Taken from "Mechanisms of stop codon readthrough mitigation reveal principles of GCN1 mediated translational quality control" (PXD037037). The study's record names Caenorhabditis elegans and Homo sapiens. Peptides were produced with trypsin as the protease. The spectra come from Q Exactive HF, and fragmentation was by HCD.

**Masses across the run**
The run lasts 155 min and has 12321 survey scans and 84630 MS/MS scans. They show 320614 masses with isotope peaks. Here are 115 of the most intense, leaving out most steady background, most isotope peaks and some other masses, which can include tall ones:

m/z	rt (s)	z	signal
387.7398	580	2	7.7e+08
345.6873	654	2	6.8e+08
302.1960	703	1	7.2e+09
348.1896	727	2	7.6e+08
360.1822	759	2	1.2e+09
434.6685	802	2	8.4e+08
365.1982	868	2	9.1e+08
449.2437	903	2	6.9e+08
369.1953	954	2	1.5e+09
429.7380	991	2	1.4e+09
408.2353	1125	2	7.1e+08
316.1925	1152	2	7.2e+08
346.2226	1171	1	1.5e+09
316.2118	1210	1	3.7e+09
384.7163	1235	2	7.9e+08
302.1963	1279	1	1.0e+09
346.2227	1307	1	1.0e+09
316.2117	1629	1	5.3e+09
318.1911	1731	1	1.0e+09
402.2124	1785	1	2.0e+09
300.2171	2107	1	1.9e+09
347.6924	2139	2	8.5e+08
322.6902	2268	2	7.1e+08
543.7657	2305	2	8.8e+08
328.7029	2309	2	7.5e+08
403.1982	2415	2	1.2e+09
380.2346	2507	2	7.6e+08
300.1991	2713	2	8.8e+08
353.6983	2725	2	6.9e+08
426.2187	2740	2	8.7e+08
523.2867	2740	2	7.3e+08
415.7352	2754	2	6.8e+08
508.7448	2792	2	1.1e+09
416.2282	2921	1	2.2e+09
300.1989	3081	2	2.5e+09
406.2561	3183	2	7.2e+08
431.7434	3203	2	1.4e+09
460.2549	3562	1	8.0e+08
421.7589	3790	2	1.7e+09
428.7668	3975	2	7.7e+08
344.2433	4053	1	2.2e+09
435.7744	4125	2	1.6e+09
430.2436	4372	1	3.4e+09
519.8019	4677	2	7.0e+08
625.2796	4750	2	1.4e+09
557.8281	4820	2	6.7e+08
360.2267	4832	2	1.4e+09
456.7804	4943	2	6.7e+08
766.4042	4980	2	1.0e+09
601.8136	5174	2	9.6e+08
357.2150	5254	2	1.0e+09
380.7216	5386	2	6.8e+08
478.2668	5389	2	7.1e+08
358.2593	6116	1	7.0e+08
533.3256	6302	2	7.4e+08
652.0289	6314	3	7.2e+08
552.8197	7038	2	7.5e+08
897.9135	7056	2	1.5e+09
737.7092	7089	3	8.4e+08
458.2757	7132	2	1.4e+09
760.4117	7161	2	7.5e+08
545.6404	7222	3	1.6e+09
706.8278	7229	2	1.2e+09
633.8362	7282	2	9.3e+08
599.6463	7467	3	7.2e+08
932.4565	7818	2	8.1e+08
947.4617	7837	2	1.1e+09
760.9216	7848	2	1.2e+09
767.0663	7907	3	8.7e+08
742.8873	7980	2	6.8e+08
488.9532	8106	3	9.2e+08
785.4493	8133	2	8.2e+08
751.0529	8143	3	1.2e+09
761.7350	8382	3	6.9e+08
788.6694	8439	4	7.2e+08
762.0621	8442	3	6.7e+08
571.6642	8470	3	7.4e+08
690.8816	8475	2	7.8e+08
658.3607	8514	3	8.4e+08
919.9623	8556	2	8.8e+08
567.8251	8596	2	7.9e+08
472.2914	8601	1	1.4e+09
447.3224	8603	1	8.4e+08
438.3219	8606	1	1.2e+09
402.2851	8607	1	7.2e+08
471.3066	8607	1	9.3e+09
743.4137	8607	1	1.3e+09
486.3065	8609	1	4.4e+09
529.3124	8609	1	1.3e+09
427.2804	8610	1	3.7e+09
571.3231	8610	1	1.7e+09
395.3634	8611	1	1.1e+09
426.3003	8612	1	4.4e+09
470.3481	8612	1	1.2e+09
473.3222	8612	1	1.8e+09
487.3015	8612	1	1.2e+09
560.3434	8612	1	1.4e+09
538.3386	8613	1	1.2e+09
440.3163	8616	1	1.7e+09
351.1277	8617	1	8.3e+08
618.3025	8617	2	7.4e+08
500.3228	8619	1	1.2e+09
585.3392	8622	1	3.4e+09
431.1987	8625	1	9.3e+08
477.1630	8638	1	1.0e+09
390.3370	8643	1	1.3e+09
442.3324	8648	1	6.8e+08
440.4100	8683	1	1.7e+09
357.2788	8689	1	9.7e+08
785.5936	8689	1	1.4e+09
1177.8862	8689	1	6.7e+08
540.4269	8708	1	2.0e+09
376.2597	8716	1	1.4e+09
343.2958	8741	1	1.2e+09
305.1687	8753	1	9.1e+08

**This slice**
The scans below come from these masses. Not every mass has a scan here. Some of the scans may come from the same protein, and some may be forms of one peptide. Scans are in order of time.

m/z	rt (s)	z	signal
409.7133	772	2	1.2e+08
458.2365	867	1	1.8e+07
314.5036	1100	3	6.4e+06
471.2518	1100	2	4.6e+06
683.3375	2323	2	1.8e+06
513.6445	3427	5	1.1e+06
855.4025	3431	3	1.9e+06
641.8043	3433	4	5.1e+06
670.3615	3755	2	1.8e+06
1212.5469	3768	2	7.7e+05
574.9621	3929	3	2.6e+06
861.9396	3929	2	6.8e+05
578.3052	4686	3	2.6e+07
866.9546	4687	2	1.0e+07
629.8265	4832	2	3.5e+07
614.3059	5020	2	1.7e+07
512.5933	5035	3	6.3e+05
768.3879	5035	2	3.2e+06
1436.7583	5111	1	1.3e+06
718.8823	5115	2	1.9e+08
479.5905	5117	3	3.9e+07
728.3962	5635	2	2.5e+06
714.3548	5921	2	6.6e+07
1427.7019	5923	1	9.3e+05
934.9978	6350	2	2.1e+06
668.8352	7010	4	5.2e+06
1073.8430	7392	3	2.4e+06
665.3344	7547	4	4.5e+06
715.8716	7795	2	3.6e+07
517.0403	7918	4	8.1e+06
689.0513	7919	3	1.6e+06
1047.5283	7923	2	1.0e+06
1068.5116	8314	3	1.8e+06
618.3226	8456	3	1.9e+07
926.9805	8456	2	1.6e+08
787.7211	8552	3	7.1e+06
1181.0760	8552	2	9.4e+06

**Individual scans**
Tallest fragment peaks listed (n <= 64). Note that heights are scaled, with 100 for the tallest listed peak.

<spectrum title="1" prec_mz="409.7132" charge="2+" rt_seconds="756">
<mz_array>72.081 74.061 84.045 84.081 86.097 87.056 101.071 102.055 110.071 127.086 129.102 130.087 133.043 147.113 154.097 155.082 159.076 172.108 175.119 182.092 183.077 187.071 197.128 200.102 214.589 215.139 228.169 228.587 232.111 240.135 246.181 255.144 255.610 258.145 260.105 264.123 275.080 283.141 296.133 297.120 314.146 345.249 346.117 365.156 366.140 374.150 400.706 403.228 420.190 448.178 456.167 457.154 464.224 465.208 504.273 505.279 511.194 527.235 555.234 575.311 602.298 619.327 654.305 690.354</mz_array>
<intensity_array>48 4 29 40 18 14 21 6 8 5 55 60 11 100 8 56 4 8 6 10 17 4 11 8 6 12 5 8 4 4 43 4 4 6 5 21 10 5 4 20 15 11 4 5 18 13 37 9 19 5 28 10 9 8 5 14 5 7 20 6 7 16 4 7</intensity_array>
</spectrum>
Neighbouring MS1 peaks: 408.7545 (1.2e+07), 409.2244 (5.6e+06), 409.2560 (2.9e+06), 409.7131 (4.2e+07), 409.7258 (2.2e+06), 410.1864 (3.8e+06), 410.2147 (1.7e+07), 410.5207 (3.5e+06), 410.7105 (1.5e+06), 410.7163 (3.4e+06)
Likeliest peptide: QANC[Carbamidomethyl]VVK, probability 99%
From: Vitellogenin-6 (vit-6, P18948)
Marked peaks:
m/z 147.113: y1 +K
m/z 246.181: y2 +V
m/z 345.249: y3 +V
m/z 505.279: y4 +C[Carbamidomethyl]
m/z 619.327: y5 +N
m/z 690.354: y6 +A
m/z 200.102: b2 +QA
m/z 314.146: b3 +N
m/z 129.102: y1-H2O
m/z 130.087: y1-NH3
m/z 228.169: y2-H2O
m/z 602.298: y5-NH3
m/z 182.092: b2-H2O
m/z 183.077: b2-NH3
m/z 296.133: b3-H2O
m/z 297.120: b3-NH3
m/z 456.167: b4-H2O
m/z 457.154: b4-NH3
m/z 555.234: b5-H2O
m/z 654.305: b6-H2O
m/z 101.071: a1
m/z 172.108: a2
m/z 400.706: precursor-H2O^2
m/z 232.111: internal-C[Carbamidomethyl]V-CO
m/z 260.105: internal-C[Carbamidomethyl]V
m/z 275.080: internal-NC[Carbamidomethyl]
m/z 346.117: internal-ANC[Carbamidomethyl]
m/z 374.150: internal-NC[Carbamidomethyl]V
m/z 72.081: imm(V)
m/z 84.045: imm(Q-NH3)
m/z 84.081: imm(K-NH3)
m/z 87.056: imm(N)
m/z 133.043: imm(C(cam))

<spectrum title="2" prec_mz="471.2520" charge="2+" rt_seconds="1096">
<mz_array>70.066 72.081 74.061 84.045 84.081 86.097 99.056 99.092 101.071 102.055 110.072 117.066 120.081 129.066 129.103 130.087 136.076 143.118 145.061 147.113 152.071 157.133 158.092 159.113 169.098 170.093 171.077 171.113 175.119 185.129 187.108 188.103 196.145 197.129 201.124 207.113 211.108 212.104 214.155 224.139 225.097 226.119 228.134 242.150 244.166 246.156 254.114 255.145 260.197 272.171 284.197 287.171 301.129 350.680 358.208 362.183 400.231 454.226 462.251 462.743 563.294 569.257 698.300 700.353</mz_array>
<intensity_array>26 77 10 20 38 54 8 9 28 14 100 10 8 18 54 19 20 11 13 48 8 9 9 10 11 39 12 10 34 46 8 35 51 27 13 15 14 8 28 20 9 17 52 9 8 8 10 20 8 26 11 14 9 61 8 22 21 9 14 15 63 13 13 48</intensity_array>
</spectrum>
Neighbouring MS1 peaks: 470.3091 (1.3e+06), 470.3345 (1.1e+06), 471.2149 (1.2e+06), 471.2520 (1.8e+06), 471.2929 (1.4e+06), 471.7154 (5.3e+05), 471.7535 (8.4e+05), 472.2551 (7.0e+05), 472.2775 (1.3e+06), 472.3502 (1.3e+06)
Likeliest peptide: QIHYQPR, probability 98%
From: Vitellogenin-6 (vit-6, P18948)
Marked peaks:
m/z 175.119: y1 +R
m/z 272.171: y2 +P
m/z 400.231: y3 +Q
m/z 563.294: y4 +Y
m/z 700.353: y5 +H
m/z 350.680: y5^2
m/z 242.150: b2 +QI
m/z 158.092: y1-NH3
m/z 255.145: y2-NH3
m/z 224.139: b2-H2O
m/z 362.183: b3-NH3
m/z 101.071: a1
m/z 214.155: a2
m/z 462.743: precursor-NH3^2
m/z 226.119: internal-QP
m/z 301.129: internal-HY
m/z 70.066: imm(P)
m/z 84.045: imm(Q-NH3)
m/z 86.097: imm(L/I)
m/z 110.072: imm(H)
m/z 136.076: imm(Y)

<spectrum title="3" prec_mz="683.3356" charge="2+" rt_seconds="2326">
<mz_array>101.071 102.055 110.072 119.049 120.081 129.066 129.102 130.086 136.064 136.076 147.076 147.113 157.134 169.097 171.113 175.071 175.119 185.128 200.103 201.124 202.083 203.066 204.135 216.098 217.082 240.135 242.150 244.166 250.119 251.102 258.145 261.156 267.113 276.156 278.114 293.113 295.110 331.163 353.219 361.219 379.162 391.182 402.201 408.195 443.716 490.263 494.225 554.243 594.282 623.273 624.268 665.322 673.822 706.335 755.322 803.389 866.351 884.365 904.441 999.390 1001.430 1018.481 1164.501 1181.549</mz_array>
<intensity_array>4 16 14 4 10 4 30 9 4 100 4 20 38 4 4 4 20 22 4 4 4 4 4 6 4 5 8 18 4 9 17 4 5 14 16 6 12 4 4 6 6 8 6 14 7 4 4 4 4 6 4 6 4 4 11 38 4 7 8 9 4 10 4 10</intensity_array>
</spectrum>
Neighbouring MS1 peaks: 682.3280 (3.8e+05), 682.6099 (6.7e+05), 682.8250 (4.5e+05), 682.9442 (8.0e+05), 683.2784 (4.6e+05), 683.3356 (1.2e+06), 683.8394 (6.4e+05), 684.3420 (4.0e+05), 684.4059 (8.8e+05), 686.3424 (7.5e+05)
Likeliest peptide: AIYNTPSEEK[Carboxymethyl]R, probability 75%
From: Vitellogenin-6 (vit-6, P18948), if the peptide is right
Marked peaks:
m/z 175.119: y1 +R
m/z 361.219: y2 +K[Carboxymethyl]
m/z 490.263: y3 +E
m/z 706.335: y5 +SE
m/z 803.389: y6 +P
m/z 402.201: y6^2
m/z 904.441: y7 +T
m/z 1018.481: y8 +N
m/z 1181.549: y9 +Y
m/z 185.128: b2 +AI
m/z 443.716: y7-H2O^2
m/z 1164.501: y9-NH3
m/z 157.134: a2
m/z 216.098: internal-NT
m/z 217.082: internal-SE
m/z 250.119: internal-YN-CO
m/z 278.114: internal-YN
m/z 379.162: internal-YNT
m/z 102.055: imm(E)
m/z 136.076: imm(Y)

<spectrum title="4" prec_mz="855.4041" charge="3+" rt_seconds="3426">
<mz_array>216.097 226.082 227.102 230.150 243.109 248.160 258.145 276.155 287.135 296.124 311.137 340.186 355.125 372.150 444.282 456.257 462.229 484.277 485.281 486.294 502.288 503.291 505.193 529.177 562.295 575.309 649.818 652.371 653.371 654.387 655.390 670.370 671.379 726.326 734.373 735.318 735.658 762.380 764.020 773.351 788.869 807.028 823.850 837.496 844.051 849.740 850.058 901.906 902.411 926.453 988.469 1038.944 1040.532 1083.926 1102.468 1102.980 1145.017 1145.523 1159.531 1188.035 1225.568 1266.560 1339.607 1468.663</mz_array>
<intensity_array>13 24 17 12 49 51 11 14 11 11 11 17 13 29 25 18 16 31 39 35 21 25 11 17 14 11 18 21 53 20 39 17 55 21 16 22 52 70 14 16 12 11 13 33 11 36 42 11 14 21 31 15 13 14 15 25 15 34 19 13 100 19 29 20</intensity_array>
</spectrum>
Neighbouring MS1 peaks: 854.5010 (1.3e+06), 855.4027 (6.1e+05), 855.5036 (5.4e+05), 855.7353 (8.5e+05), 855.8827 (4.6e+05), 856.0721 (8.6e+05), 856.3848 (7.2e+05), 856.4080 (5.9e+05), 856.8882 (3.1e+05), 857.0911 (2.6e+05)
Likeliest peptide: RYLEAEPEYDEEEHREQITK, probability 90%
From: Vitellogenin-6 (vit-6, P18948)
Marked peaks:
m/z 248.160: y2 +TK
m/z 456.257: y7^2
m/z 1040.532: y8 +E
m/z 649.818: y10^2 +EE
m/z 788.869: y12^2 +YD
m/z 901.906: y14^2 +PE
m/z 562.295: b4
m/z 762.380: b6 +AE
m/z 988.469: b8 +PE
m/z 1266.560: b10 +YD
m/z 1102.468: b17^2
m/z 230.150: y2-H2O
m/z 849.740: precursor-NH3^3
m/z 505.193: internal-PEYD
m/z 902.411: y14^2 13C

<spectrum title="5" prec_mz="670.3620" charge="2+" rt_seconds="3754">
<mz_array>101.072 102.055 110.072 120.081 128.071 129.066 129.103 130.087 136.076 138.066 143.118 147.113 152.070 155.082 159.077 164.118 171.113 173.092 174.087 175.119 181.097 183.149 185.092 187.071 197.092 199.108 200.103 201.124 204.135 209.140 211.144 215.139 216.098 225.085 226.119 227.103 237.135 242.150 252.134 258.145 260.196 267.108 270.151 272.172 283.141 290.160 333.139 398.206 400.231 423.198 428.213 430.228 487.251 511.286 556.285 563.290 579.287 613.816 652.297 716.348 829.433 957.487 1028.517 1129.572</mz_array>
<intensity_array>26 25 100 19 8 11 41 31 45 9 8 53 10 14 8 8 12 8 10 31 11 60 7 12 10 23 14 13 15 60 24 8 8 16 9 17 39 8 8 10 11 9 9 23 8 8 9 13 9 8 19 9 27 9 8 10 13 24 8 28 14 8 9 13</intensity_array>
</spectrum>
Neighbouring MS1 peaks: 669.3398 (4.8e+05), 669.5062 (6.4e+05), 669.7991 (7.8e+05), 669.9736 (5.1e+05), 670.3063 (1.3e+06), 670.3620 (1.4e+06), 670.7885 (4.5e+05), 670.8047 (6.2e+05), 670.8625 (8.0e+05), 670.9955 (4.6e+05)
Against scan 2, this peptide measures about 398.22 Da heavier. Recurring here: that scan's y1, y2, y3 and y4.
Likeliest peptide: LPTAQIH[Oxidation]YQPR, probability 65%
From: Vitellogenin-6 (vit-6, P18948), if the peptide is right
Marked peaks:
m/z 175.119: y1 +R
m/z 272.172: y2 +P
m/z 400.231: y3 +Q
m/z 563.290: y4 +Y
m/z 716.348: y5 +H[Oxidation]
m/z 829.433: y6 +I
m/z 957.487: y7 +Q
m/z 1028.517: y8 +A
m/z 1129.572: y9 +T
m/z 613.816: y10^2 +P
m/z 211.144: b2 +LP
m/z 511.286: b5 +TAQ
m/z 556.285: y9-H2O^2
m/z 183.149: a2
m/z 398.206: internal-PTAQ
m/z 101.072: imm(Q)
m/z 110.072: imm(H)
m/z 136.076: imm(Y)

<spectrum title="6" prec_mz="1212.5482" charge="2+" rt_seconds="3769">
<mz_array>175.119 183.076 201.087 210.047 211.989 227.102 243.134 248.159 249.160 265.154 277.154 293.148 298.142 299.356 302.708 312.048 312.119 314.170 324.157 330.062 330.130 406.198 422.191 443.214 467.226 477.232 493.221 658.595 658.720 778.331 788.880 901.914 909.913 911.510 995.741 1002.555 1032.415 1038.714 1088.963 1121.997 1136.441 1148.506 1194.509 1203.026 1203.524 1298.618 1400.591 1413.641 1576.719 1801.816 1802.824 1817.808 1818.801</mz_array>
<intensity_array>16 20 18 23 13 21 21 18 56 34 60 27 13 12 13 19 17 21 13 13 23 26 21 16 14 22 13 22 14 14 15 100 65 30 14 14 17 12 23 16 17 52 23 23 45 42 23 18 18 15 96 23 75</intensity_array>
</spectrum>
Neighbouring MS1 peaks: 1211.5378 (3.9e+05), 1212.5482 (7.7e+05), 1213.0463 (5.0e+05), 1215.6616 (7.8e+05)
Compared with scan 4, this peptide measures about 140.11 Da lighter. Recurring here: scan 4's y2 and y12^2. Moved by the same mass, divided by the ion's charge: that scan's b17^2 to 1032.415 (b16^2 here).
Likeliest peptide: YLEAEP[Oxidation]EYDEEEHREQITK, probability 70%
From: Vitellogenin-6 (vit-6, P18948), if the peptide is right
Marked peaks:
m/z 248.159: y2 +TK
m/z 911.510: y7
m/z 1298.618: y10 +EEE
m/z 1413.641: y11 +D
m/z 1576.719: y12 +Y
m/z 788.880: y12^2
m/z 1818.801: y14 +P[Oxidation]E
m/z 909.913: y14^2
m/z 277.154: b2 +YL
m/z 406.198: b3 +E
m/z 477.232: b4 +A
m/z 1032.415: b16^2
m/z 1088.963: b17^2 +I
m/z 1801.816: y14-NH3
m/z 1121.997: y18-H2O^2
m/z 249.160: a2
m/z 1203.524: precursor-H2O^2
m/z 312.119: internal-EAE-H2O
m/z 314.170: internal-LEA
m/z 330.130: internal-EAE
m/z 443.214: internal-LEAE

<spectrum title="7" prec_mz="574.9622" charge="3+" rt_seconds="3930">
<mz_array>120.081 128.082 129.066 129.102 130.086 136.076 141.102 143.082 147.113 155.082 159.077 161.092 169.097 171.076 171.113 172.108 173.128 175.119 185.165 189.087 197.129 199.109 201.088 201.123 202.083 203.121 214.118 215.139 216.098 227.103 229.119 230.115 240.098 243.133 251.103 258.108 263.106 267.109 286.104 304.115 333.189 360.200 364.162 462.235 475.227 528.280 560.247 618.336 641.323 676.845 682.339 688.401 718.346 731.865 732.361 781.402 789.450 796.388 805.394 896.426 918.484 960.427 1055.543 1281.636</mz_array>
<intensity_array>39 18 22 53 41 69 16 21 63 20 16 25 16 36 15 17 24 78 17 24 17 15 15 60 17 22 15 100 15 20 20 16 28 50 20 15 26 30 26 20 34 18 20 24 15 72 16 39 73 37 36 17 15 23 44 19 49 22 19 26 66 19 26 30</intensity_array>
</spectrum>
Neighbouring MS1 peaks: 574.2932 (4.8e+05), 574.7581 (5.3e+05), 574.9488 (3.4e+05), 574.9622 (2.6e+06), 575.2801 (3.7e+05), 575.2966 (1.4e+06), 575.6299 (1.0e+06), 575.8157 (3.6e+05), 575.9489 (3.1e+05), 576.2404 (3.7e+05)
Likeliest peptide: IEQAPEHETLLEASR, probability 99%
From: Vitellogenin-6 (vit-6, P18948)
Marked peaks:
m/z 175.119: y1 +R
m/z 333.189: y3 +AS
m/z 462.235: y4 +E
m/z 688.401: y6 +LL
m/z 789.450: y7 +T
m/z 918.484: y8 +E
m/z 1055.543: y9 +H
m/z 528.280: y9^2
m/z 1281.636: y11 +PE
m/z 641.323: y11^2
m/z 676.845: y12^2 +A
m/z 243.133: b2 +IE
m/z 805.394: b7
m/z 731.865: y13-H2O^2
m/z 732.361: y13-NH3^2
m/z 796.388: y14-H2O^2
m/z 215.139: a2
m/z 364.162: internal-PEH

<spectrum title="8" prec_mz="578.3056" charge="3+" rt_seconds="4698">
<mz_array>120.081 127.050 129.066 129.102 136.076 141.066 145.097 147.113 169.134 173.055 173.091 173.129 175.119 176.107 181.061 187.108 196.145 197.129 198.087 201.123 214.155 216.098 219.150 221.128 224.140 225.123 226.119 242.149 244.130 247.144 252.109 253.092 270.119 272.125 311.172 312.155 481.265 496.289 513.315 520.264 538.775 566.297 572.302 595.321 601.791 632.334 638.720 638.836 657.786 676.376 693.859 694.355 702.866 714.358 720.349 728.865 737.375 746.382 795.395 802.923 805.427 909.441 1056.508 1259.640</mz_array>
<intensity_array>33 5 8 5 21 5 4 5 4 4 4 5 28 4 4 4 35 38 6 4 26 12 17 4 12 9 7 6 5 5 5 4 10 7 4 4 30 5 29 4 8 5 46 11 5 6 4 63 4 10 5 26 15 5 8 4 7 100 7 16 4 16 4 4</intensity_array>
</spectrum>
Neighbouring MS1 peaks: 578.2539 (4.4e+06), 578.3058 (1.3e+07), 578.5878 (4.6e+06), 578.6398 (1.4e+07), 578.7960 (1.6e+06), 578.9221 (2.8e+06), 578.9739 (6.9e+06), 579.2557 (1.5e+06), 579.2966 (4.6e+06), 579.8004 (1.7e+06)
Likeliest peptide: QLSQSLDREYPQIR, probability 99%
From: Vitellogenin-6 (vit-6, P18948)
Marked peaks:
m/z 175.119: y1 +R
m/z 513.315: y4 +PQI
m/z 676.376: y5 +Y
m/z 805.427: y6 +E
m/z 481.265: y7^2 +R
m/z 538.775: y8^2 +D
m/z 595.321: y9^2 +L
m/z 638.836: y10^2 +S
m/z 702.866: y11^2 +Q
m/z 746.382: y12^2 +S
m/z 802.923: y13^2 +L
m/z 242.149: b2 +QL
m/z 496.289: y4-NH3
m/z 1259.640: y10-NH3
m/z 693.859: y11-H2O^2
m/z 694.355: y11-NH3^2
m/z 737.375: y12-H2O^2
m/z 224.140: b2-H2O
m/z 225.123: b2-NH3
m/z 311.172: b3-H2O
m/z 312.155: b3-NH3
m/z 520.264: b9-H2O^2
m/z 601.791: b10-H2O^2
m/z 214.155: a2
m/z 572.302: precursor-H2O^3
m/z 173.129: internal-LS-CO
m/z 198.087: internal-SQ-H2O
m/z 201.123: internal-LS
m/z 216.098: internal-SQ
m/z 226.119: internal-PQ
m/z 136.076: imm(Y)

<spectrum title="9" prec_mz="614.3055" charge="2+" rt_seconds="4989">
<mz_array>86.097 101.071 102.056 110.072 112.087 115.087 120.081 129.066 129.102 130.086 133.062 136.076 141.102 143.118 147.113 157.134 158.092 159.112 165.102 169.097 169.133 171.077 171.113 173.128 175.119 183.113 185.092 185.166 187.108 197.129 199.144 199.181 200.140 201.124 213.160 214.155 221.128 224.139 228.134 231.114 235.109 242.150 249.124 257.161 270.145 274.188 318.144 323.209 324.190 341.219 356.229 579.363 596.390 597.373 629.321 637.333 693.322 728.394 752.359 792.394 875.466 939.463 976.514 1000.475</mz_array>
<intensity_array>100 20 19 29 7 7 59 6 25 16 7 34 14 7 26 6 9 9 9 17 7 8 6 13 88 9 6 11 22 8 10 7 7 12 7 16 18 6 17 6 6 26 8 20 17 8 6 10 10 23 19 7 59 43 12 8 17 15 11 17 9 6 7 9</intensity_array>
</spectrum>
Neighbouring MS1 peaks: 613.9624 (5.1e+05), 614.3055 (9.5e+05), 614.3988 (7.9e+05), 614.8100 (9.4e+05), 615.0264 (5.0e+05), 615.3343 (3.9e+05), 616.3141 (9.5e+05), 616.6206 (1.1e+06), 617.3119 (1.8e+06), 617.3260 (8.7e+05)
Likeliest peptide: INTFDQ[Deamidated]VAYR, probability 45%
From: Vitellogenin-6 (vit-6, P18948), if the peptide is right
Marked peaks:
m/z 175.119: y1 +R
m/z 637.333: y5
m/z 752.359: y6 +D
m/z 1000.475: y8 +TF
m/z 228.134: b2 +IN
m/z 158.092: y1-NH3
m/z 200.140: a2
m/z 86.097: imm(L/I)
m/z 112.087: imm(R-NH3)
m/z 120.081: imm(F)
m/z 136.076: imm(Y)

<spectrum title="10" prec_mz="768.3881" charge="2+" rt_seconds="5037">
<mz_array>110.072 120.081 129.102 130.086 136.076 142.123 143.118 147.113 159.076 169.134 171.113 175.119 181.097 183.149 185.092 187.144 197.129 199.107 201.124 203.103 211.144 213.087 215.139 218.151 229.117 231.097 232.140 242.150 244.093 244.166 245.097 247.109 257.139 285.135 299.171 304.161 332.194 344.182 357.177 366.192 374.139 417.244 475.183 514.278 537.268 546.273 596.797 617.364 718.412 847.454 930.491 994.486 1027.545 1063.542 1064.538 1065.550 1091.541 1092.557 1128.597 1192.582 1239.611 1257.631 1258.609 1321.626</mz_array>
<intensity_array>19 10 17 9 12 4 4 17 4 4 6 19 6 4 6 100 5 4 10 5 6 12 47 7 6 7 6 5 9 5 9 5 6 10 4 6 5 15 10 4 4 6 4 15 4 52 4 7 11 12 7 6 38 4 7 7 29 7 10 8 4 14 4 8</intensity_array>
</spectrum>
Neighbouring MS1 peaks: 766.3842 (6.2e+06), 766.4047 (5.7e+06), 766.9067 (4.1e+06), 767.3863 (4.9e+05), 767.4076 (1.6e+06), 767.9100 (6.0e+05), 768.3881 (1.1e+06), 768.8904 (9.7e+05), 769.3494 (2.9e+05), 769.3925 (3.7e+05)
Likeliest peptide: TIETPM[Oxidation]ETTVLER, probability 99%
From: Vitellogenin-6 (vit-6, P18948)
Marked peaks:
m/z 175.119: y1 +R
m/z 304.161: y2 +E
m/z 417.244: y3 +L
m/z 617.364: y5 +TV
m/z 718.412: y6 +T
m/z 847.454: y7 +E
m/z 994.486: y8 +M[Oxidation]
m/z 1091.541: y9 +P
m/z 546.273: y9^2
m/z 1192.582: y10 +T
m/z 596.797: y10^2
m/z 1321.626: y11 +E
m/z 215.139: b2 +TI
m/z 344.182: b3 +E
m/z 930.491: y8-CH4SO
m/z 1027.545: y9-CH4SO
m/z 514.278: y9-CH4SO^2
m/z 537.268: y9-H2O^2
m/z 1128.597: y10-CH4SO
m/z 1257.631: y11-CH4SO
m/z 197.129: b2-H2O
m/z 187.144: a2
m/z 171.113: internal-TP-CO
m/z 181.097: internal-TP-H2O
m/z 185.092: internal-TT-H2O
m/z 199.107: internal-TP
m/z 201.124: internal-TV
m/z 203.103: internal-TT
m/z 213.087: internal-ET-H2O
m/z 231.097: internal-ET
m/z 245.097: internal-PM[Oxidation]
m/z 374.139: internal-PM[Oxidation]E
m/z 475.183: internal-ETPM[Oxidation]

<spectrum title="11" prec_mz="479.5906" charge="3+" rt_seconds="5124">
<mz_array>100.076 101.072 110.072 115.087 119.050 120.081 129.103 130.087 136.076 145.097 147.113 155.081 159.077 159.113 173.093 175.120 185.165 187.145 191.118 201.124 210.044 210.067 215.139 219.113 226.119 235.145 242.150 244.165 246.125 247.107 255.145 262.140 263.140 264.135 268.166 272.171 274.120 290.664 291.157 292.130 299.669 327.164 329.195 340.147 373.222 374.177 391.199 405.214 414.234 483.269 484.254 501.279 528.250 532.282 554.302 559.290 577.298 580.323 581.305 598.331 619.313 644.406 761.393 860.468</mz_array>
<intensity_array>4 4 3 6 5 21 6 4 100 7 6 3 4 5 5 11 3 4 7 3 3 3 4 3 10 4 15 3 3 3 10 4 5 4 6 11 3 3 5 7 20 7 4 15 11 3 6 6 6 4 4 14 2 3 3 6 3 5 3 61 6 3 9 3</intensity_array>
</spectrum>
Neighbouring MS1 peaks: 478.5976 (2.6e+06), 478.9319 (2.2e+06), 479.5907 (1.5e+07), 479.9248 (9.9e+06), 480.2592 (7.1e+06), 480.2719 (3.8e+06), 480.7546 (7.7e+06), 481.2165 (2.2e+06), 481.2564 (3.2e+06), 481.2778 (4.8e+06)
Likeliest peptide: ATIQYVYPQTPR, probability 99%
From: Vitellogenin-6 (vit-6, P18948)
Marked peaks:
m/z 175.120: y1 +R
m/z 272.171: y2 +P
m/z 373.222: y3 +T
m/z 501.279: y4 +Q
m/z 598.331: y5 +P
m/z 299.669: y5^2
m/z 761.393: y6 +Y
m/z 860.468: y7 +V
m/z 173.093: b2 +AT
m/z 414.234: b4 +IQ
m/z 577.298: b5 +Y
m/z 255.145: y2-NH3
m/z 483.269: y4-H2O
m/z 484.254: y4-NH3
m/z 580.323: y5-H2O
m/z 581.305: y5-NH3
m/z 290.664: y5-H2O^2
m/z 291.157: y5-NH3^2
m/z 155.081: b2-H2O
m/z 268.166: b3-H2O
m/z 559.290: b5-H2O
m/z 145.097: a2
m/z 187.145: internal-TI-CO
m/z 215.139: internal-TI
m/z 226.119: internal-PQ
m/z 235.145: internal-YV-CO
m/z 242.150: internal-IQ
m/z 263.140: internal-YV
m/z 264.135: internal-QY-CO
m/z 292.130: internal-QY
m/z 327.164: internal-PQT
m/z 391.199: internal-QYV
m/z 405.214: internal-IQY
m/z 101.072: imm(Q)
m/z 136.076: imm(Y)

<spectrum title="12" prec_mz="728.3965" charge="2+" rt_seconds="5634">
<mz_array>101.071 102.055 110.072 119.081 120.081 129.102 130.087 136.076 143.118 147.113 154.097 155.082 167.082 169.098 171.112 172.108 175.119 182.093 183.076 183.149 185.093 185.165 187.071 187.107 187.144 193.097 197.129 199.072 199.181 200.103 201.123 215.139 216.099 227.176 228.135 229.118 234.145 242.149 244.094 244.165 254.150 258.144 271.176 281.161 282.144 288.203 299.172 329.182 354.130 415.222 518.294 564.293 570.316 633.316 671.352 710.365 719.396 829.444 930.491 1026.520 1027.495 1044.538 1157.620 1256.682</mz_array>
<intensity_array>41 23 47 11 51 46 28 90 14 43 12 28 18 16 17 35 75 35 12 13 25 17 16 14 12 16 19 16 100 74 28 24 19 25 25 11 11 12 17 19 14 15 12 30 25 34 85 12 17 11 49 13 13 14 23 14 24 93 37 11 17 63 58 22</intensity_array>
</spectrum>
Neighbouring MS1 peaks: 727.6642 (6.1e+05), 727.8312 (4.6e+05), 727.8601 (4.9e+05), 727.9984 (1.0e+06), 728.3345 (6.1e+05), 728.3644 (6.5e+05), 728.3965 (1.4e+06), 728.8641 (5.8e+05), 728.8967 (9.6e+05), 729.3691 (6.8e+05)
Likeliest peptide: QAVLNTPVDTEIR, probability 99%
From: Vitellogenin-6 (vit-6, P18948)
Marked peaks:
m/z 175.119: y1 +R
m/z 288.203: y2 +I
m/z 518.294: y4 +TE
m/z 633.316: y5 +D
m/z 829.444: y7 +PV
m/z 415.222: y7^2
m/z 930.491: y8 +T
m/z 1044.538: y9 +N
m/z 1157.620: y10 +L
m/z 1256.682: y11 +V
m/z 200.103: b2 +QA
m/z 299.172: b3 +V
m/z 1026.520: y9-H2O
m/z 182.093: b2-H2O
m/z 183.076: b2-NH3
m/z 281.161: b3-H2O
m/z 282.144: b3-NH3
m/z 101.071: a1
m/z 172.108: a2
m/z 271.176: a3
m/z 719.396: precursor-H2O^2
m/z 143.118: internal-AV-CO
m/z 171.112: internal-AV
m/z 197.129: internal-PV
m/z 216.099: internal-NT
m/z 228.135: internal-LN
m/z 329.182: internal-LNT
m/z 102.055: imm(E)

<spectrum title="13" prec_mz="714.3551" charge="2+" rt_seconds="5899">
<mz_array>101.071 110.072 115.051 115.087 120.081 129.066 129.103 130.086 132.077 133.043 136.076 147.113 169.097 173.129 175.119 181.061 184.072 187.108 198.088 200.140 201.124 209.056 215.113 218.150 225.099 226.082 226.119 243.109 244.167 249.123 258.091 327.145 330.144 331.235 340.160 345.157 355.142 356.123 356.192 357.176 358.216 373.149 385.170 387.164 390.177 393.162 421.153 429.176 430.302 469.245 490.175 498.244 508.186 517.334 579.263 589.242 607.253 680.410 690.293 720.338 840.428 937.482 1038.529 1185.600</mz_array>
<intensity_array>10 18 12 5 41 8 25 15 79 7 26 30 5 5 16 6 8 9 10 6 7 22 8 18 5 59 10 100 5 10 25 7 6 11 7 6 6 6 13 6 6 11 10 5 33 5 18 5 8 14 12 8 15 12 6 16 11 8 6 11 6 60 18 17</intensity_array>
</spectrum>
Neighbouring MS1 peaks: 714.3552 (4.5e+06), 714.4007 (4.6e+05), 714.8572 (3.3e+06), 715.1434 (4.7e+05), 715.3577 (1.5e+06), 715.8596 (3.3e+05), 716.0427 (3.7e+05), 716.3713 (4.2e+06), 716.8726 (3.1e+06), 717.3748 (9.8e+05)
Likeliest peptide: NQFTPC[Carbamidomethyl]YSVLAK, probability 99%
From: Vitellogenin-6 (vit-6, P18948)
Marked peaks:
m/z 147.113: y1 +K
m/z 218.150: y2 +A
m/z 331.235: y3 +L
m/z 430.302: y4 +V
m/z 517.334: y5 +S
m/z 840.428: y7 +C[Carbamidomethyl]Y
m/z 937.482: y8 +P
m/z 469.245: y8^2
m/z 1038.529: y9 +T
m/z 1185.600: y10 +F
m/z 243.109: b2 +NQ
m/z 390.177: b3 +F
m/z 129.103: y1-H2O
m/z 130.086: y1-NH3
m/z 200.140: y2-H2O
m/z 201.124: y2-NH3
m/z 225.099: b2-H2O
m/z 226.082: b2-NH3
m/z 373.149: b3-NH3
m/z 215.113: a2
m/z 169.097: internal-SV-H2O
m/z 187.108: internal-SV
m/z 249.123: internal-FT
m/z 258.091: internal-PC[Carbamidomethyl]
m/z 421.153: internal-PC[Carbamidomethyl]Y
m/z 508.186: internal-PC[Carbamidomethyl]YS
m/z 607.253: internal-PC[Carbamidomethyl]YSV
m/z 720.338: internal-PC[Carbamidomethyl]YSVL
m/z 101.071: imm(Q)
m/z 120.081: imm(F)
m/z 133.043: imm(C(cam))
m/z 136.076: imm(Y)

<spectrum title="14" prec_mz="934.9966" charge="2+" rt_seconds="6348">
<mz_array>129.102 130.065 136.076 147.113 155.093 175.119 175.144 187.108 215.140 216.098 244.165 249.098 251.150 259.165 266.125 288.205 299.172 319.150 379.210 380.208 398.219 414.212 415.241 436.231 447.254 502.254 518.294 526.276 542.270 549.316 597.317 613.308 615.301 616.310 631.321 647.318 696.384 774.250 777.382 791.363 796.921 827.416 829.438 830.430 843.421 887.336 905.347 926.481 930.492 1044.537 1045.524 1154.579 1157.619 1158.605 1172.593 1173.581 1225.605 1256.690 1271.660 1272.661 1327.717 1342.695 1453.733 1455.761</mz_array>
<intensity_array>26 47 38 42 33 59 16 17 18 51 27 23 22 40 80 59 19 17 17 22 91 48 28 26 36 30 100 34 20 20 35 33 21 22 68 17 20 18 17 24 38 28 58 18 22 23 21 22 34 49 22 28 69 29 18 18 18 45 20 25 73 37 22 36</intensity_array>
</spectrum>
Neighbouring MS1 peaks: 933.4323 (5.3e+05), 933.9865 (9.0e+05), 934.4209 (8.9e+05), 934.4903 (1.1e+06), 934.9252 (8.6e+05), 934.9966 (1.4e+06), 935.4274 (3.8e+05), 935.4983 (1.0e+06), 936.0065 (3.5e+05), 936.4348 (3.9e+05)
Likeliest peptide: FLH[Oxidation]QAVLNTPVDTEIR, probability 35%
From: Vitellogenin-6 (vit-6, P18948), if the peptide is right
Marked peaks:
m/z 175.119: y1 +R
m/z 288.205: y2 +I
m/z 518.294: y4 +TE
m/z 829.438: y7 +PVD
m/z 930.492: y8 +T
m/z 1044.537: y9 +N
m/z 1157.619: y10 +L
m/z 1256.690: y11 +V
m/z 1327.717: y12 +A
m/z 1455.761: y13 +Q
m/z 414.212: b3 +FLH[Oxidation]
m/z 542.270: b4 +Q
m/z 613.308: b5 +A
m/z 615.301: y5-H2O
m/z 926.481: precursor-NH3^2
m/z 299.172: internal-QAV

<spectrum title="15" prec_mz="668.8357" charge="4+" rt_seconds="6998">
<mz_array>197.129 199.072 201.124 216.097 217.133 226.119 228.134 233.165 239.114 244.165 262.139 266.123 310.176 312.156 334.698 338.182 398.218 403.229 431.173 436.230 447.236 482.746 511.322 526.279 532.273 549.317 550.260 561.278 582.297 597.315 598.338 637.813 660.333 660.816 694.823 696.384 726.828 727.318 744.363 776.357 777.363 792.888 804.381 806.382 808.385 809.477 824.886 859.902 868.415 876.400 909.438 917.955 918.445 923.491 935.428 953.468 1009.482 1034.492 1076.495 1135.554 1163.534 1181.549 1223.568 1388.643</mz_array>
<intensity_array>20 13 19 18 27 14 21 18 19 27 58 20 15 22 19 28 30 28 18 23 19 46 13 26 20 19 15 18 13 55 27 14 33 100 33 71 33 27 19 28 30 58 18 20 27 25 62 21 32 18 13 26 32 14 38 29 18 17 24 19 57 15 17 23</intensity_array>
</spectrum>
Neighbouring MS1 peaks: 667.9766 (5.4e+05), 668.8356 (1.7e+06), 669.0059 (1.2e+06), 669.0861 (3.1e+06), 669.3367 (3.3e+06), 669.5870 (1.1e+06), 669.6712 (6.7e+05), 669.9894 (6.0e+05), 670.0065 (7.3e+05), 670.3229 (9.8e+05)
Likeliest peptide: FLHQAVLNTPVDTEIRM[Oxidation]NWEDK, probability 90%
From: Vitellogenin-6 (vit-6, P18948)
Marked peaks:
m/z 262.139: y2 +DK
m/z 726.828: y11^2
m/z 776.357: y12^2 +V
m/z 824.886: y13^2 +P
m/z 550.260: y13^3
m/z 398.218: b3 +FLH
m/z 526.279: b4 +Q
m/z 597.315: b5 +A
m/z 696.384: b6 +V
m/z 809.477: b7 +L
m/z 1388.643: y11-CH4SO
m/z 694.823: y11-CH4SO^2
m/z 744.363: y12-CH4SO^2
m/z 792.888: y13-CH4SO^2
m/z 233.165: a2
m/z 312.156: internal-PVD
m/z 436.230: internal-HQAV

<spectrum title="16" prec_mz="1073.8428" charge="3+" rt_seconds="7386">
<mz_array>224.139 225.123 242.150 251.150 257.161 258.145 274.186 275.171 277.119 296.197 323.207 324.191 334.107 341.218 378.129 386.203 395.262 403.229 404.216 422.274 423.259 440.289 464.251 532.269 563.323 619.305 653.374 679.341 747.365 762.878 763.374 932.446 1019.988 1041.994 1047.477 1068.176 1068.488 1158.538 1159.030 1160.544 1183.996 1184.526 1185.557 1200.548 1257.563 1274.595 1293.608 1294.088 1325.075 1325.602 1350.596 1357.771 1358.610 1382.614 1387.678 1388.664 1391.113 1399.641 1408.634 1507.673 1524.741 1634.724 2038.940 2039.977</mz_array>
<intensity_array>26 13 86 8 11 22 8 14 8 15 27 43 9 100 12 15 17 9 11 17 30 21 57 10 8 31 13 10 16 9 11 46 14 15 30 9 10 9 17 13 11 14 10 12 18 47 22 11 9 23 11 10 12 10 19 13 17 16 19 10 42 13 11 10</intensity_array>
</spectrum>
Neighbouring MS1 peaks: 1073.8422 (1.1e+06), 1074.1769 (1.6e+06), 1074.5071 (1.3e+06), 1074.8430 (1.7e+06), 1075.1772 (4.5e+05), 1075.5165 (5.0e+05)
Likeliest peptide: QLVVMGEM[Oxidation]NYGENTIHININ[Deamidated]GQQSQEQK, probability 85%; alternatively QLVVM[Oxidation]GEMNYGENTIHININ[Deamidated]GQQSQEQK, probability 10%
From: Vitellogenin-6 (vit-6, P18948)
Marked peaks, assuming the first:
m/z 275.171: y2 +QK
m/z 404.216: y3 +E
m/z 532.269: y4 +Q
m/z 619.305: y5 +S
m/z 747.365: y6 +Q
m/z 932.446: y8 +GQ
m/z 1047.477: y9 +N[Deamidated]
m/z 1160.544: y10 +I
m/z 1274.595: y11 +N
m/z 1387.678: y12 +I
m/z 1524.741: y13 +H
m/z 762.878: y13^2
m/z 2038.940: y18
m/z 1019.988: y18^2
m/z 1158.538: y20^2 +NY
m/z 1325.075: y23^2 +GEM[Oxidation]
m/z 242.150: b2 +QL
m/z 341.218: b3 +V
m/z 440.289: b4 +V
m/z 1408.634: b25^2
m/z 257.161: y2-H2O
m/z 258.145: y2-NH3
m/z 386.203: y3-H2O
m/z 1257.563: y11-NH3
m/z 224.139: b2-H2O
m/z 225.123: b2-NH3
m/z 323.207: b3-H2O
m/z 324.191: b3-NH3
m/z 422.274: b4-H2O
m/z 423.259: b4-NH3
m/z 1350.596: b12-NH3
m/z 1399.641: b25-H2O^2
m/z 1068.176: precursor-NH3^3
m/z 251.150: internal-IH
m/z 334.107: internal-GEM[Oxidation]
m/z 763.374: y13^2 13C

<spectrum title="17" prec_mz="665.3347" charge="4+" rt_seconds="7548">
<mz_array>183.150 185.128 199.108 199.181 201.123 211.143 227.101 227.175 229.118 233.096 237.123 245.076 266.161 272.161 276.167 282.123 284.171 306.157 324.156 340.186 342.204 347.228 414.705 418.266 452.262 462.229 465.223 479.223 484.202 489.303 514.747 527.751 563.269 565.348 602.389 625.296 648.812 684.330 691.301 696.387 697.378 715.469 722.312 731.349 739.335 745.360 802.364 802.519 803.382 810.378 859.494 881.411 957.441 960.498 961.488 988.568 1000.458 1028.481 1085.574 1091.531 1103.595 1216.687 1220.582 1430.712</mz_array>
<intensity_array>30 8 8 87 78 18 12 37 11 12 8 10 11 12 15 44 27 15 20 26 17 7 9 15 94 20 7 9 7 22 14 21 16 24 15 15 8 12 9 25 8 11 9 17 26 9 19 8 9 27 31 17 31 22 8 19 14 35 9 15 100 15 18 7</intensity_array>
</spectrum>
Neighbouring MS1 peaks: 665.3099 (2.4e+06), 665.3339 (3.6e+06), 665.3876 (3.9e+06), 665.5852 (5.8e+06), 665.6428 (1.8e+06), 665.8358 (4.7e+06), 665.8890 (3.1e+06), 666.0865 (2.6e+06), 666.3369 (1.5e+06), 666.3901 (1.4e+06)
Likeliest peptide: TVAPDARQYPEPIEMTYMLPAHK, probability 90%
From: Vitellogenin-6 (vit-6, P18948)
Marked peaks:
m/z 284.171: y2 +HK
m/z 452.262: y4 +PA
m/z 565.348: y5 +L
m/z 696.387: y6 +M
m/z 960.498: y8 +TY
m/z 1091.531: y9 +M
m/z 1220.582: y10 +E
m/z 1430.712: y12 +PI
m/z 201.123: b2 +TV
m/z 272.161: b3 +A
m/z 266.161: y2-H2O
m/z 340.186: y6-NH3^2
m/z 306.157: internal-PAH
m/z 324.156: internal-PEP
m/z 731.349: internal-PDARQY
Probable co-eluting peptide: ILDEGSLLAATVK, 2+, precursor 665.39. Ions: b2 227.175, b3 342.204, y3 347.228, y4 418.266, y5 489.303, y6 602.389, y7 715.469, y10 988.568, y11 1103.595, y12 1216.687

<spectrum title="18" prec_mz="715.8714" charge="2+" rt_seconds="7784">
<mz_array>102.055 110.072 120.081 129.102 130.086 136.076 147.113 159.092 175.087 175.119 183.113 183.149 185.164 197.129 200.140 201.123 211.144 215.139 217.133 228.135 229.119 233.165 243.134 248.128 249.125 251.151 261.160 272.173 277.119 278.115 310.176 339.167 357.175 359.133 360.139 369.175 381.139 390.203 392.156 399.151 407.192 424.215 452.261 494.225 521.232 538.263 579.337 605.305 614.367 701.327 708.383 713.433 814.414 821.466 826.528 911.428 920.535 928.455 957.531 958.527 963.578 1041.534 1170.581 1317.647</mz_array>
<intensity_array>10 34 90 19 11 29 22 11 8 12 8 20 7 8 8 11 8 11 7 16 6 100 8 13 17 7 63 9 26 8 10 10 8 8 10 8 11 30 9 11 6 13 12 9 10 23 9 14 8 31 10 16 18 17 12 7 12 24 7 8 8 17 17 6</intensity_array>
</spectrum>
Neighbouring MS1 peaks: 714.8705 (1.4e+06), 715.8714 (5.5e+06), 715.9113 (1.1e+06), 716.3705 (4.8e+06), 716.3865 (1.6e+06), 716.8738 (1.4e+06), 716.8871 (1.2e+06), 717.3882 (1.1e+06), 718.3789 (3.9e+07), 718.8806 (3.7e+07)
Likeliest peptide: IFELNLYNNYK, probability 99%
From: Vitellogenin-6 (vit-6, P18948)
Marked peaks:
m/z 147.113: y1 +K
m/z 310.176: y2 +Y
m/z 424.215: y3 +N
m/z 538.263: y4 +N
m/z 701.327: y5 +Y
m/z 814.414: y6 +L
m/z 928.455: y7 +N
m/z 1041.534: y8 +L
m/z 1170.581: y9 +E
m/z 1317.647: y10 +F
m/z 261.160: b2 +IF
m/z 390.203: b3 +E
m/z 129.102: y1-H2O
m/z 130.086: y1-NH3
m/z 407.192: y3-NH3
m/z 521.232: y4-NH3
m/z 911.428: y7-NH3
m/z 233.165: a2
m/z 200.140: internal-LN-CO
m/z 215.139: internal-EL-CO
m/z 228.135: internal-LN
m/z 243.134: internal-EL
m/z 249.125: internal-FE-CO
m/z 277.119: internal-FE
m/z 278.115: internal-YN
m/z 339.167: internal-ELN-H2O
m/z 357.175: internal-ELN
m/z 392.156: internal-YNN
m/z 102.055: imm(E)
m/z 120.081: imm(F)
m/z 136.076: imm(Y)

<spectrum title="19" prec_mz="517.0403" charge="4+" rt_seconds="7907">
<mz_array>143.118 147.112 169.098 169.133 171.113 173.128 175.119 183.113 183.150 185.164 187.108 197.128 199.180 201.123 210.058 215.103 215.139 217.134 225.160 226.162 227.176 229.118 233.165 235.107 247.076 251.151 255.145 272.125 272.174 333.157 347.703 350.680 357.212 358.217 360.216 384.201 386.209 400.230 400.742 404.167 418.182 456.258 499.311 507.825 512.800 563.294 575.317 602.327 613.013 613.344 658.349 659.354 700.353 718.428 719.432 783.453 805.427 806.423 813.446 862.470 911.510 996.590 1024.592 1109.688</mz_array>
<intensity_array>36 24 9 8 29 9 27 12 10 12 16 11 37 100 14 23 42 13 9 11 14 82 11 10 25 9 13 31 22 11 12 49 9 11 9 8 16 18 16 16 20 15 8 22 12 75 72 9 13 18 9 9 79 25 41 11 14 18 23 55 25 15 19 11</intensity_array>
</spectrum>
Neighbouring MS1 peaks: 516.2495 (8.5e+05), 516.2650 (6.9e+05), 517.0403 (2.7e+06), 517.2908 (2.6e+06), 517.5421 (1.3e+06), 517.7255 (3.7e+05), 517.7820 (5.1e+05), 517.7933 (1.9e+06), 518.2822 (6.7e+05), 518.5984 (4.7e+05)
Relative to scan 2, this peptide measures about 1123.64 Da heavier. Shared peaks include that scan's y1, y2, y3, y4, y5 and y5^2.
Likeliest peptide: VELPFRLPTAQIHYQPR, probability 99%
From: Vitellogenin-6 (vit-6, P18948)
Marked peaks:
m/z 175.119: y1 +R
m/z 272.174: y2 +P
m/z 400.230: y3 +Q
m/z 563.294: y4 +Y
m/z 700.353: y5 +H
m/z 350.680: y5^2
m/z 862.470: y14^2
m/z 575.317: y14^3
m/z 613.013: y15^3 +L
m/z 229.118: b2 +VE
m/z 255.145: y2-NH3
m/z 805.427: y13-NH3^2
m/z 201.123: a2
m/z 251.151: internal-IH
m/z 613.344: y15^3 13C

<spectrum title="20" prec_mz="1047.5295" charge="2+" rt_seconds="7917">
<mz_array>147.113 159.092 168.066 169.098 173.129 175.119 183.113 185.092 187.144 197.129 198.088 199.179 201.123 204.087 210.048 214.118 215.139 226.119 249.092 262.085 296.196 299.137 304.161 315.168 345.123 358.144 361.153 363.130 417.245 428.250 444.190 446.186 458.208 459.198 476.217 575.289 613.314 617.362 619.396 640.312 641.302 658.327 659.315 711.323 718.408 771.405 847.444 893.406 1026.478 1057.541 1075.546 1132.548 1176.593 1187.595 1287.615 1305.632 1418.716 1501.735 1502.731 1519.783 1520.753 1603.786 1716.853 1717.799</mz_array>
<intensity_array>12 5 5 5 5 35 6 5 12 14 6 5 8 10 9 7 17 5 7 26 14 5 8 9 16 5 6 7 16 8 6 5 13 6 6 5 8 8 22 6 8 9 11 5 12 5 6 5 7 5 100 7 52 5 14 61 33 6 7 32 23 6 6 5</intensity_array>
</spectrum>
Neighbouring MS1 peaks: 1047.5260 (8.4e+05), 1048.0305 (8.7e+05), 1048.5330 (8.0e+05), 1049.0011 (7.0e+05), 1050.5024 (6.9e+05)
Relative to scan 10, the neutral mass is about 558.28 Da heavier. Recurring here: that scan's y1, y2, y3, y5, y6 and y7.
Likeliest peptide: LTVNM[Oxidation]TIETPMETTVLER, probability 99%
From: Vitellogenin-6 (vit-6, P18948)
Marked peaks:
m/z 175.119: y1 +R
m/z 304.161: y2 +E
m/z 417.245: y3 +L
m/z 617.362: y5 +TV
m/z 718.408: y6 +T
m/z 847.444: y7 +E
m/z 1075.546: y9 +PM
m/z 1176.593: y10 +T
m/z 1305.632: y11 +E
m/z 1418.716: y12 +I
m/z 215.139: b2 +LT
m/z 428.250: b4 +VN
m/z 575.289: b5 +M[Oxidation]
m/z 1057.541: y9-H2O
m/z 1287.615: y11-H2O
m/z 1502.731: y13-NH3
m/z 1716.853: y15-CH4SO
m/z 197.129: b2-H2O
m/z 296.196: b3-H2O
m/z 658.327: b6-H2O
m/z 771.405: b7-H2O
m/z 187.144: a2
m/z 173.129: internal-TV-CO
m/z 183.113: internal-TV-H2O
m/z 201.123: internal-TV
m/z 214.118: internal-VN
m/z 249.092: internal-M[Oxidation]T
m/z 262.085: internal-NM[Oxidation]
m/z 315.168: internal-TVN
m/z 345.123: internal-NM[Oxidation]T-H2O
m/z 358.144: internal-PME
m/z 361.153: internal-VNM[Oxidation]
m/z 363.130: internal-NM[Oxidation]T
m/z 476.217: internal-NM[Oxidation]TI

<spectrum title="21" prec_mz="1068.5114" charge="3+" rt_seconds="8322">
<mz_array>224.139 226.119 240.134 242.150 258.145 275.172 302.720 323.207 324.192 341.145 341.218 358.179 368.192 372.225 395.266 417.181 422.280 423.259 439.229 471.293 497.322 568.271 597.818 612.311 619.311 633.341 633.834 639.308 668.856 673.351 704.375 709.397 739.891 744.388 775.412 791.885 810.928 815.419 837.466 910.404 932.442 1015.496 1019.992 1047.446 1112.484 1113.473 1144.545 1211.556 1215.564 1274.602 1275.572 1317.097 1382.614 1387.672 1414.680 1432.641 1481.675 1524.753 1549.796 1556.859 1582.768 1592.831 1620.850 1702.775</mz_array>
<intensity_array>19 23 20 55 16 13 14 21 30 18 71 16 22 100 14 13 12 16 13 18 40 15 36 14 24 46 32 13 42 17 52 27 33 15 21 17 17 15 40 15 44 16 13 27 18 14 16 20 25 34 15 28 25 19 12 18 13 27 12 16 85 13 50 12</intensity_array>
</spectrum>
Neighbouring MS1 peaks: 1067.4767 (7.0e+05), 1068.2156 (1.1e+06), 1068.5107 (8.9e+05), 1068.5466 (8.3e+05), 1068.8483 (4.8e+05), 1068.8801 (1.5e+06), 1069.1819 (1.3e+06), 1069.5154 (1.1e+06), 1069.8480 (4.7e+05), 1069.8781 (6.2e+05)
Compared with scan 16, the neutral mass is about 15.99 Da lighter. The peaks in common include scan 16's b3, y2, y5, y8, y11, y12, y13 and y18^2. Shifted by that mass, divided by the ion's charge: scan 16's y23^2 to 1317.097.
Likeliest peptide: QLVVMGEMNYGENTIHININ[Deamidated]GQQSQEQK, probability 75%; alternatively QLVVMGEMNYGENTIHIN[Deamidated]INGQQSQEQK, probability 15%
From: Vitellogenin-6 (vit-6, P18948)
Marked peaks, assuming the first:
m/z 275.172: y2 +QK
m/z 619.311: y5 +SQE
m/z 932.442: y8 +GQQ
m/z 1274.602: y11 +NIN[Deamidated]
m/z 1387.672: y12 +I
m/z 1524.753: y13 +H
m/z 1019.992: y18^2
m/z 1317.097: y23^2
m/z 1382.614: y24^2 +M
m/z 1481.675: y26^2 +VV
m/z 242.150: b2 +QL
m/z 341.218: b3 +V
m/z 258.145: y2-NH3
m/z 1215.564: y21-NH3^2
m/z 224.139: b2-H2O
m/z 323.207: b3-H2O
m/z 324.192: b3-NH3
m/z 422.280: b4-H2O
m/z 423.259: b4-NH3
m/z 417.181: internal-VMGE

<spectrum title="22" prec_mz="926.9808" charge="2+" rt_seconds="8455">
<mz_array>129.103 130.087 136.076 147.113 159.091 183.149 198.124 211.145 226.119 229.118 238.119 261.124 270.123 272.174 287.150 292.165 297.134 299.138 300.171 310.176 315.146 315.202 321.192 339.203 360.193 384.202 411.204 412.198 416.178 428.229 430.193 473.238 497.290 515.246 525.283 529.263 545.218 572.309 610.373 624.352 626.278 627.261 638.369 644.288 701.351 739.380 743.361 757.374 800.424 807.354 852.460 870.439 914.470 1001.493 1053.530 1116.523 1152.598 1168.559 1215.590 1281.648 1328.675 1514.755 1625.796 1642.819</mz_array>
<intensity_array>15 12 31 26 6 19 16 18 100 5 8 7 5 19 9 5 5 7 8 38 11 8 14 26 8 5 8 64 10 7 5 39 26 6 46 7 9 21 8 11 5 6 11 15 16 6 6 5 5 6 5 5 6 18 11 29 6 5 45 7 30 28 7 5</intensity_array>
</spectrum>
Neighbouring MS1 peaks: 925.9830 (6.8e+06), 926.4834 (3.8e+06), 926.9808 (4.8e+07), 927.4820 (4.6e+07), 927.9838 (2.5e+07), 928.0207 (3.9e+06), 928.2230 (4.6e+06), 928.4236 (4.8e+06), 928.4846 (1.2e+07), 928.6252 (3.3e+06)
Likeliest peptide: IPQWIVDSNVEVYYK, probability 99%
From: Vitellogenin-6 (vit-6, P18948)
Marked peaks:
m/z 147.113: y1 +K
m/z 310.176: y2 +Y
m/z 473.238: y3 +Y
m/z 572.309: y4 +V
m/z 701.351: y5 +E
m/z 800.424: y6 +V
m/z 914.470: y7 +N
m/z 1001.493: y8 +S
m/z 1116.523: y9 +D
m/z 1215.590: y10 +V
m/z 1328.675: y11 +I
m/z 1514.755: y12 +W
m/z 1642.819: y13 +Q
m/z 870.439: y14^2 +P
m/z 211.145: b2 +IP
m/z 339.203: b3 +Q
m/z 525.283: b4 +W
m/z 638.369: b5 +I
m/z 852.460: b7 +VD
m/z 1053.530: b9 +SN
m/z 1152.598: b10 +V
m/z 1281.648: b11 +E
m/z 129.103: y1-H2O
m/z 130.087: y1-NH3
m/z 292.165: y2-H2O
m/z 1625.796: y13-NH3
m/z 321.192: b3-H2O
m/z 183.149: a2
m/z 497.290: a4
m/z 610.373: a5
m/z 198.124: internal-PQ-CO
m/z 226.119: internal-PQ
m/z 229.118: internal-VE
m/z 272.174: internal-WI-CO
m/z 287.150: internal-QW-CO
m/z 300.171: internal-WI
m/z 315.146: internal-QW
m/z 412.198: internal-PQW
m/z 416.178: internal-VDSN
m/z 428.229: internal-QWI
m/z 430.193: internal-SNVE
m/z 624.352: internal-PQWIV
m/z 739.380: internal-PQWIVD
m/z 136.076: imm(Y)
m/z 159.091: imm(W)

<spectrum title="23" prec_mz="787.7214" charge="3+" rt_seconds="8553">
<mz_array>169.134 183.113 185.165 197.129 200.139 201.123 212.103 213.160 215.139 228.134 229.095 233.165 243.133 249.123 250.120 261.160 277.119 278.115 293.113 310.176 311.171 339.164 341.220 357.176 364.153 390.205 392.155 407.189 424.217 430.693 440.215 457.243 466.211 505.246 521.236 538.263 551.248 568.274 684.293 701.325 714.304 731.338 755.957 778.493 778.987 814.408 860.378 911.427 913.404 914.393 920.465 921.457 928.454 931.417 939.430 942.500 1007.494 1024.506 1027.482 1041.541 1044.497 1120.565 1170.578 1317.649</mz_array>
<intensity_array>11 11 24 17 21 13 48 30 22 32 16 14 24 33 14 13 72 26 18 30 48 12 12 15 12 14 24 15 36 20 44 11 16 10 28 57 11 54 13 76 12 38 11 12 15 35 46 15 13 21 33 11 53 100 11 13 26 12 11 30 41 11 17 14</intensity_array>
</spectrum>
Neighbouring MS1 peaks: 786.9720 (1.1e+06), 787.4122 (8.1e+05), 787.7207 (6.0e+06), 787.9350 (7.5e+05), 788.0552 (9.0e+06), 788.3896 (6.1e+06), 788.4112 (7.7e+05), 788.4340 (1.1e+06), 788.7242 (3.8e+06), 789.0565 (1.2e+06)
Relative to scan 18, this peptide measures about 930.41 Da heavier. The peaks in common include that scan's y3, y4, y5, y6, y7, y8, y9 and y10.
Likeliest peptide: PNVEQYEAIFELNLYNNYK, probability 99%
From: Vitellogenin-6 (vit-6, P18948)
Marked peaks:
m/z 310.176: y2 +YK
m/z 424.217: y3 +N
m/z 538.263: y4 +N
m/z 701.325: y5 +Y
m/z 814.408: y6 +L
m/z 928.454: y7 +N
m/z 1041.541: y8 +L
m/z 1170.578: y9 +E
m/z 1317.649: y10 +F
m/z 212.103: b2 +PN
m/z 311.171: b3 +V
m/z 440.215: b4 +E
m/z 568.274: b5 +Q
m/z 731.338: b6 +Y
m/z 860.378: b7 +E
m/z 931.417: b8 +A
m/z 1044.497: b9 +I
m/z 407.189: y3-NH3
m/z 521.236: y4-NH3
m/z 684.293: y5-NH3
m/z 911.427: y7-NH3
m/z 1024.506: y8-NH3
m/z 551.248: b5-NH3
m/z 714.304: b6-NH3
m/z 913.404: b8-H2O
m/z 914.393: b8-NH3
m/z 1027.482: b9-NH3
m/z 200.139: internal-LN-CO
m/z 215.139: internal-EL-CO
m/z 228.134: internal-LN
m/z 229.095: internal-NN
m/z 233.165: internal-IF-CO
m/z 243.133: internal-EL
m/z 249.123: internal-FE-CO
m/z 250.120: internal-YN-CO
m/z 261.160: internal-IF
m/z 277.119: internal-FE
m/z 278.115: internal-YN
m/z 293.113: internal-YE
m/z 339.164: internal-VEQ-H2O
m/z 341.220: internal-LNL
m/z 357.176: internal-VEQ
m/z 364.153: internal-YEA
m/z 390.205: internal-IFE
m/z 392.155: internal-YNN

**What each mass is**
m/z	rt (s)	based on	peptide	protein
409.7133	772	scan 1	QANC[Carbamidomethyl]VVK	vit-6
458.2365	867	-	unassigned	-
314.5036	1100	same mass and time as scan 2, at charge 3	QIHYQPR	vit-6
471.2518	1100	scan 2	QIHYQPR	vit-6
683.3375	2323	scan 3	AIYNTPSEEK[Carboxymethyl]R (uncertain)	vit-6, if the peptide is right
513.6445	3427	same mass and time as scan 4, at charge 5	RYLEAEPEYDEEEHREQITK	vit-6
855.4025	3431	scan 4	RYLEAEPEYDEEEHREQITK	vit-6
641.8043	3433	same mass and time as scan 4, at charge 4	RYLEAEPEYDEEEHREQITK	vit-6
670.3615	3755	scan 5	LPTAQIH[Oxidation]YQPR (uncertain)	vit-6, if the peptide is right
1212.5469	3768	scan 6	YLEAEP[Oxidation]EYDEEEHREQITK (uncertain)	vit-6, if the peptide is right
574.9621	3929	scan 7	IEQAPEHETLLEASR	vit-6
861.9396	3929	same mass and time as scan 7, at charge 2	IEQAPEHETLLEASR	vit-6
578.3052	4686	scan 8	QLSQSLDREYPQIR	vit-6
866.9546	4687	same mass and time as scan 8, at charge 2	QLSQSLDREYPQIR	vit-6
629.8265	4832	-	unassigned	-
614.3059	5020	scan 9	INTFDQ[Deamidated]VAYR (only a guess)	vit-6, if the peptide is right
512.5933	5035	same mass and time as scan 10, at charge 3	TIETPM[Oxidation]ETTVLER	vit-6
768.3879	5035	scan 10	TIETPM[Oxidation]ETTVLER	vit-6
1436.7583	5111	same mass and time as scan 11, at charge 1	ATIQYVYPQTPR	vit-6
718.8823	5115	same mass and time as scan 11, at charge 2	ATIQYVYPQTPR	vit-6
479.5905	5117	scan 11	ATIQYVYPQTPR	vit-6
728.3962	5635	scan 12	QAVLNTPVDTEIR	vit-6
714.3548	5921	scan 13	NQFTPC[Carbamidomethyl]YSVLAK	vit-6
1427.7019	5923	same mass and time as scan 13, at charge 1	NQFTPC[Carbamidomethyl]YSVLAK	vit-6
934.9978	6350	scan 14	FLH[Oxidation]QAVLNTPVDTEIR (only a guess)	vit-6, if the peptide is right
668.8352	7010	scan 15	FLHQAVLNTPVDTEIRM[Oxidation]NWEDK	vit-6
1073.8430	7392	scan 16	QLVVMGEM[Oxidation]NYGENTIHININ[Deamidated]GQQSQEQK (site uncertain)	vit-6
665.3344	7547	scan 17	TVAPDARQYPEPIEMTYMLPAHK	vit-6
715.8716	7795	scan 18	IFELNLYNNYK	vit-6
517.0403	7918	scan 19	VELPFRLPTAQIHYQPR	vit-6
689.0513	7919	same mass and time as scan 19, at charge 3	VELPFRLPTAQIHYQPR	vit-6
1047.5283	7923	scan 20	LTVNM[Oxidation]TIETPMETTVLER	vit-6
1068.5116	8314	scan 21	QLVVMGEMNYGENTIHININ[Deamidated]GQQSQEQK (site uncertain)	vit-6
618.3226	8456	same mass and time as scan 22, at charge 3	IPQWIVDSNVEVYYK	vit-6
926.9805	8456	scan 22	IPQWIVDSNVEVYYK	vit-6
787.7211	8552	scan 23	PNVEQYEAIFELNLYNNYK	vit-6
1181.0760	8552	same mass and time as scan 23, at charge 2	PNVEQYEAIFELNLYNNYK	vit-6

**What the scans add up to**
- Scans 1, 2, 4, 7, 8, 10, 11, 12, 13, 15, 16, 17, 18, 19, 20, 21, 22 and 23: 17 peptides of Vitellogenin-6 (vit-6, P18948). These scans cover residues 933-954, 983-1019, 1032-1065, 1081-1100, 1150-1161, 1173-1200, 1206-1220, 1285-1319, 1339-1345 and 1359-1370 of its 1651 residues. Scans 3, 5, 6, 9 and 14 may belong here too.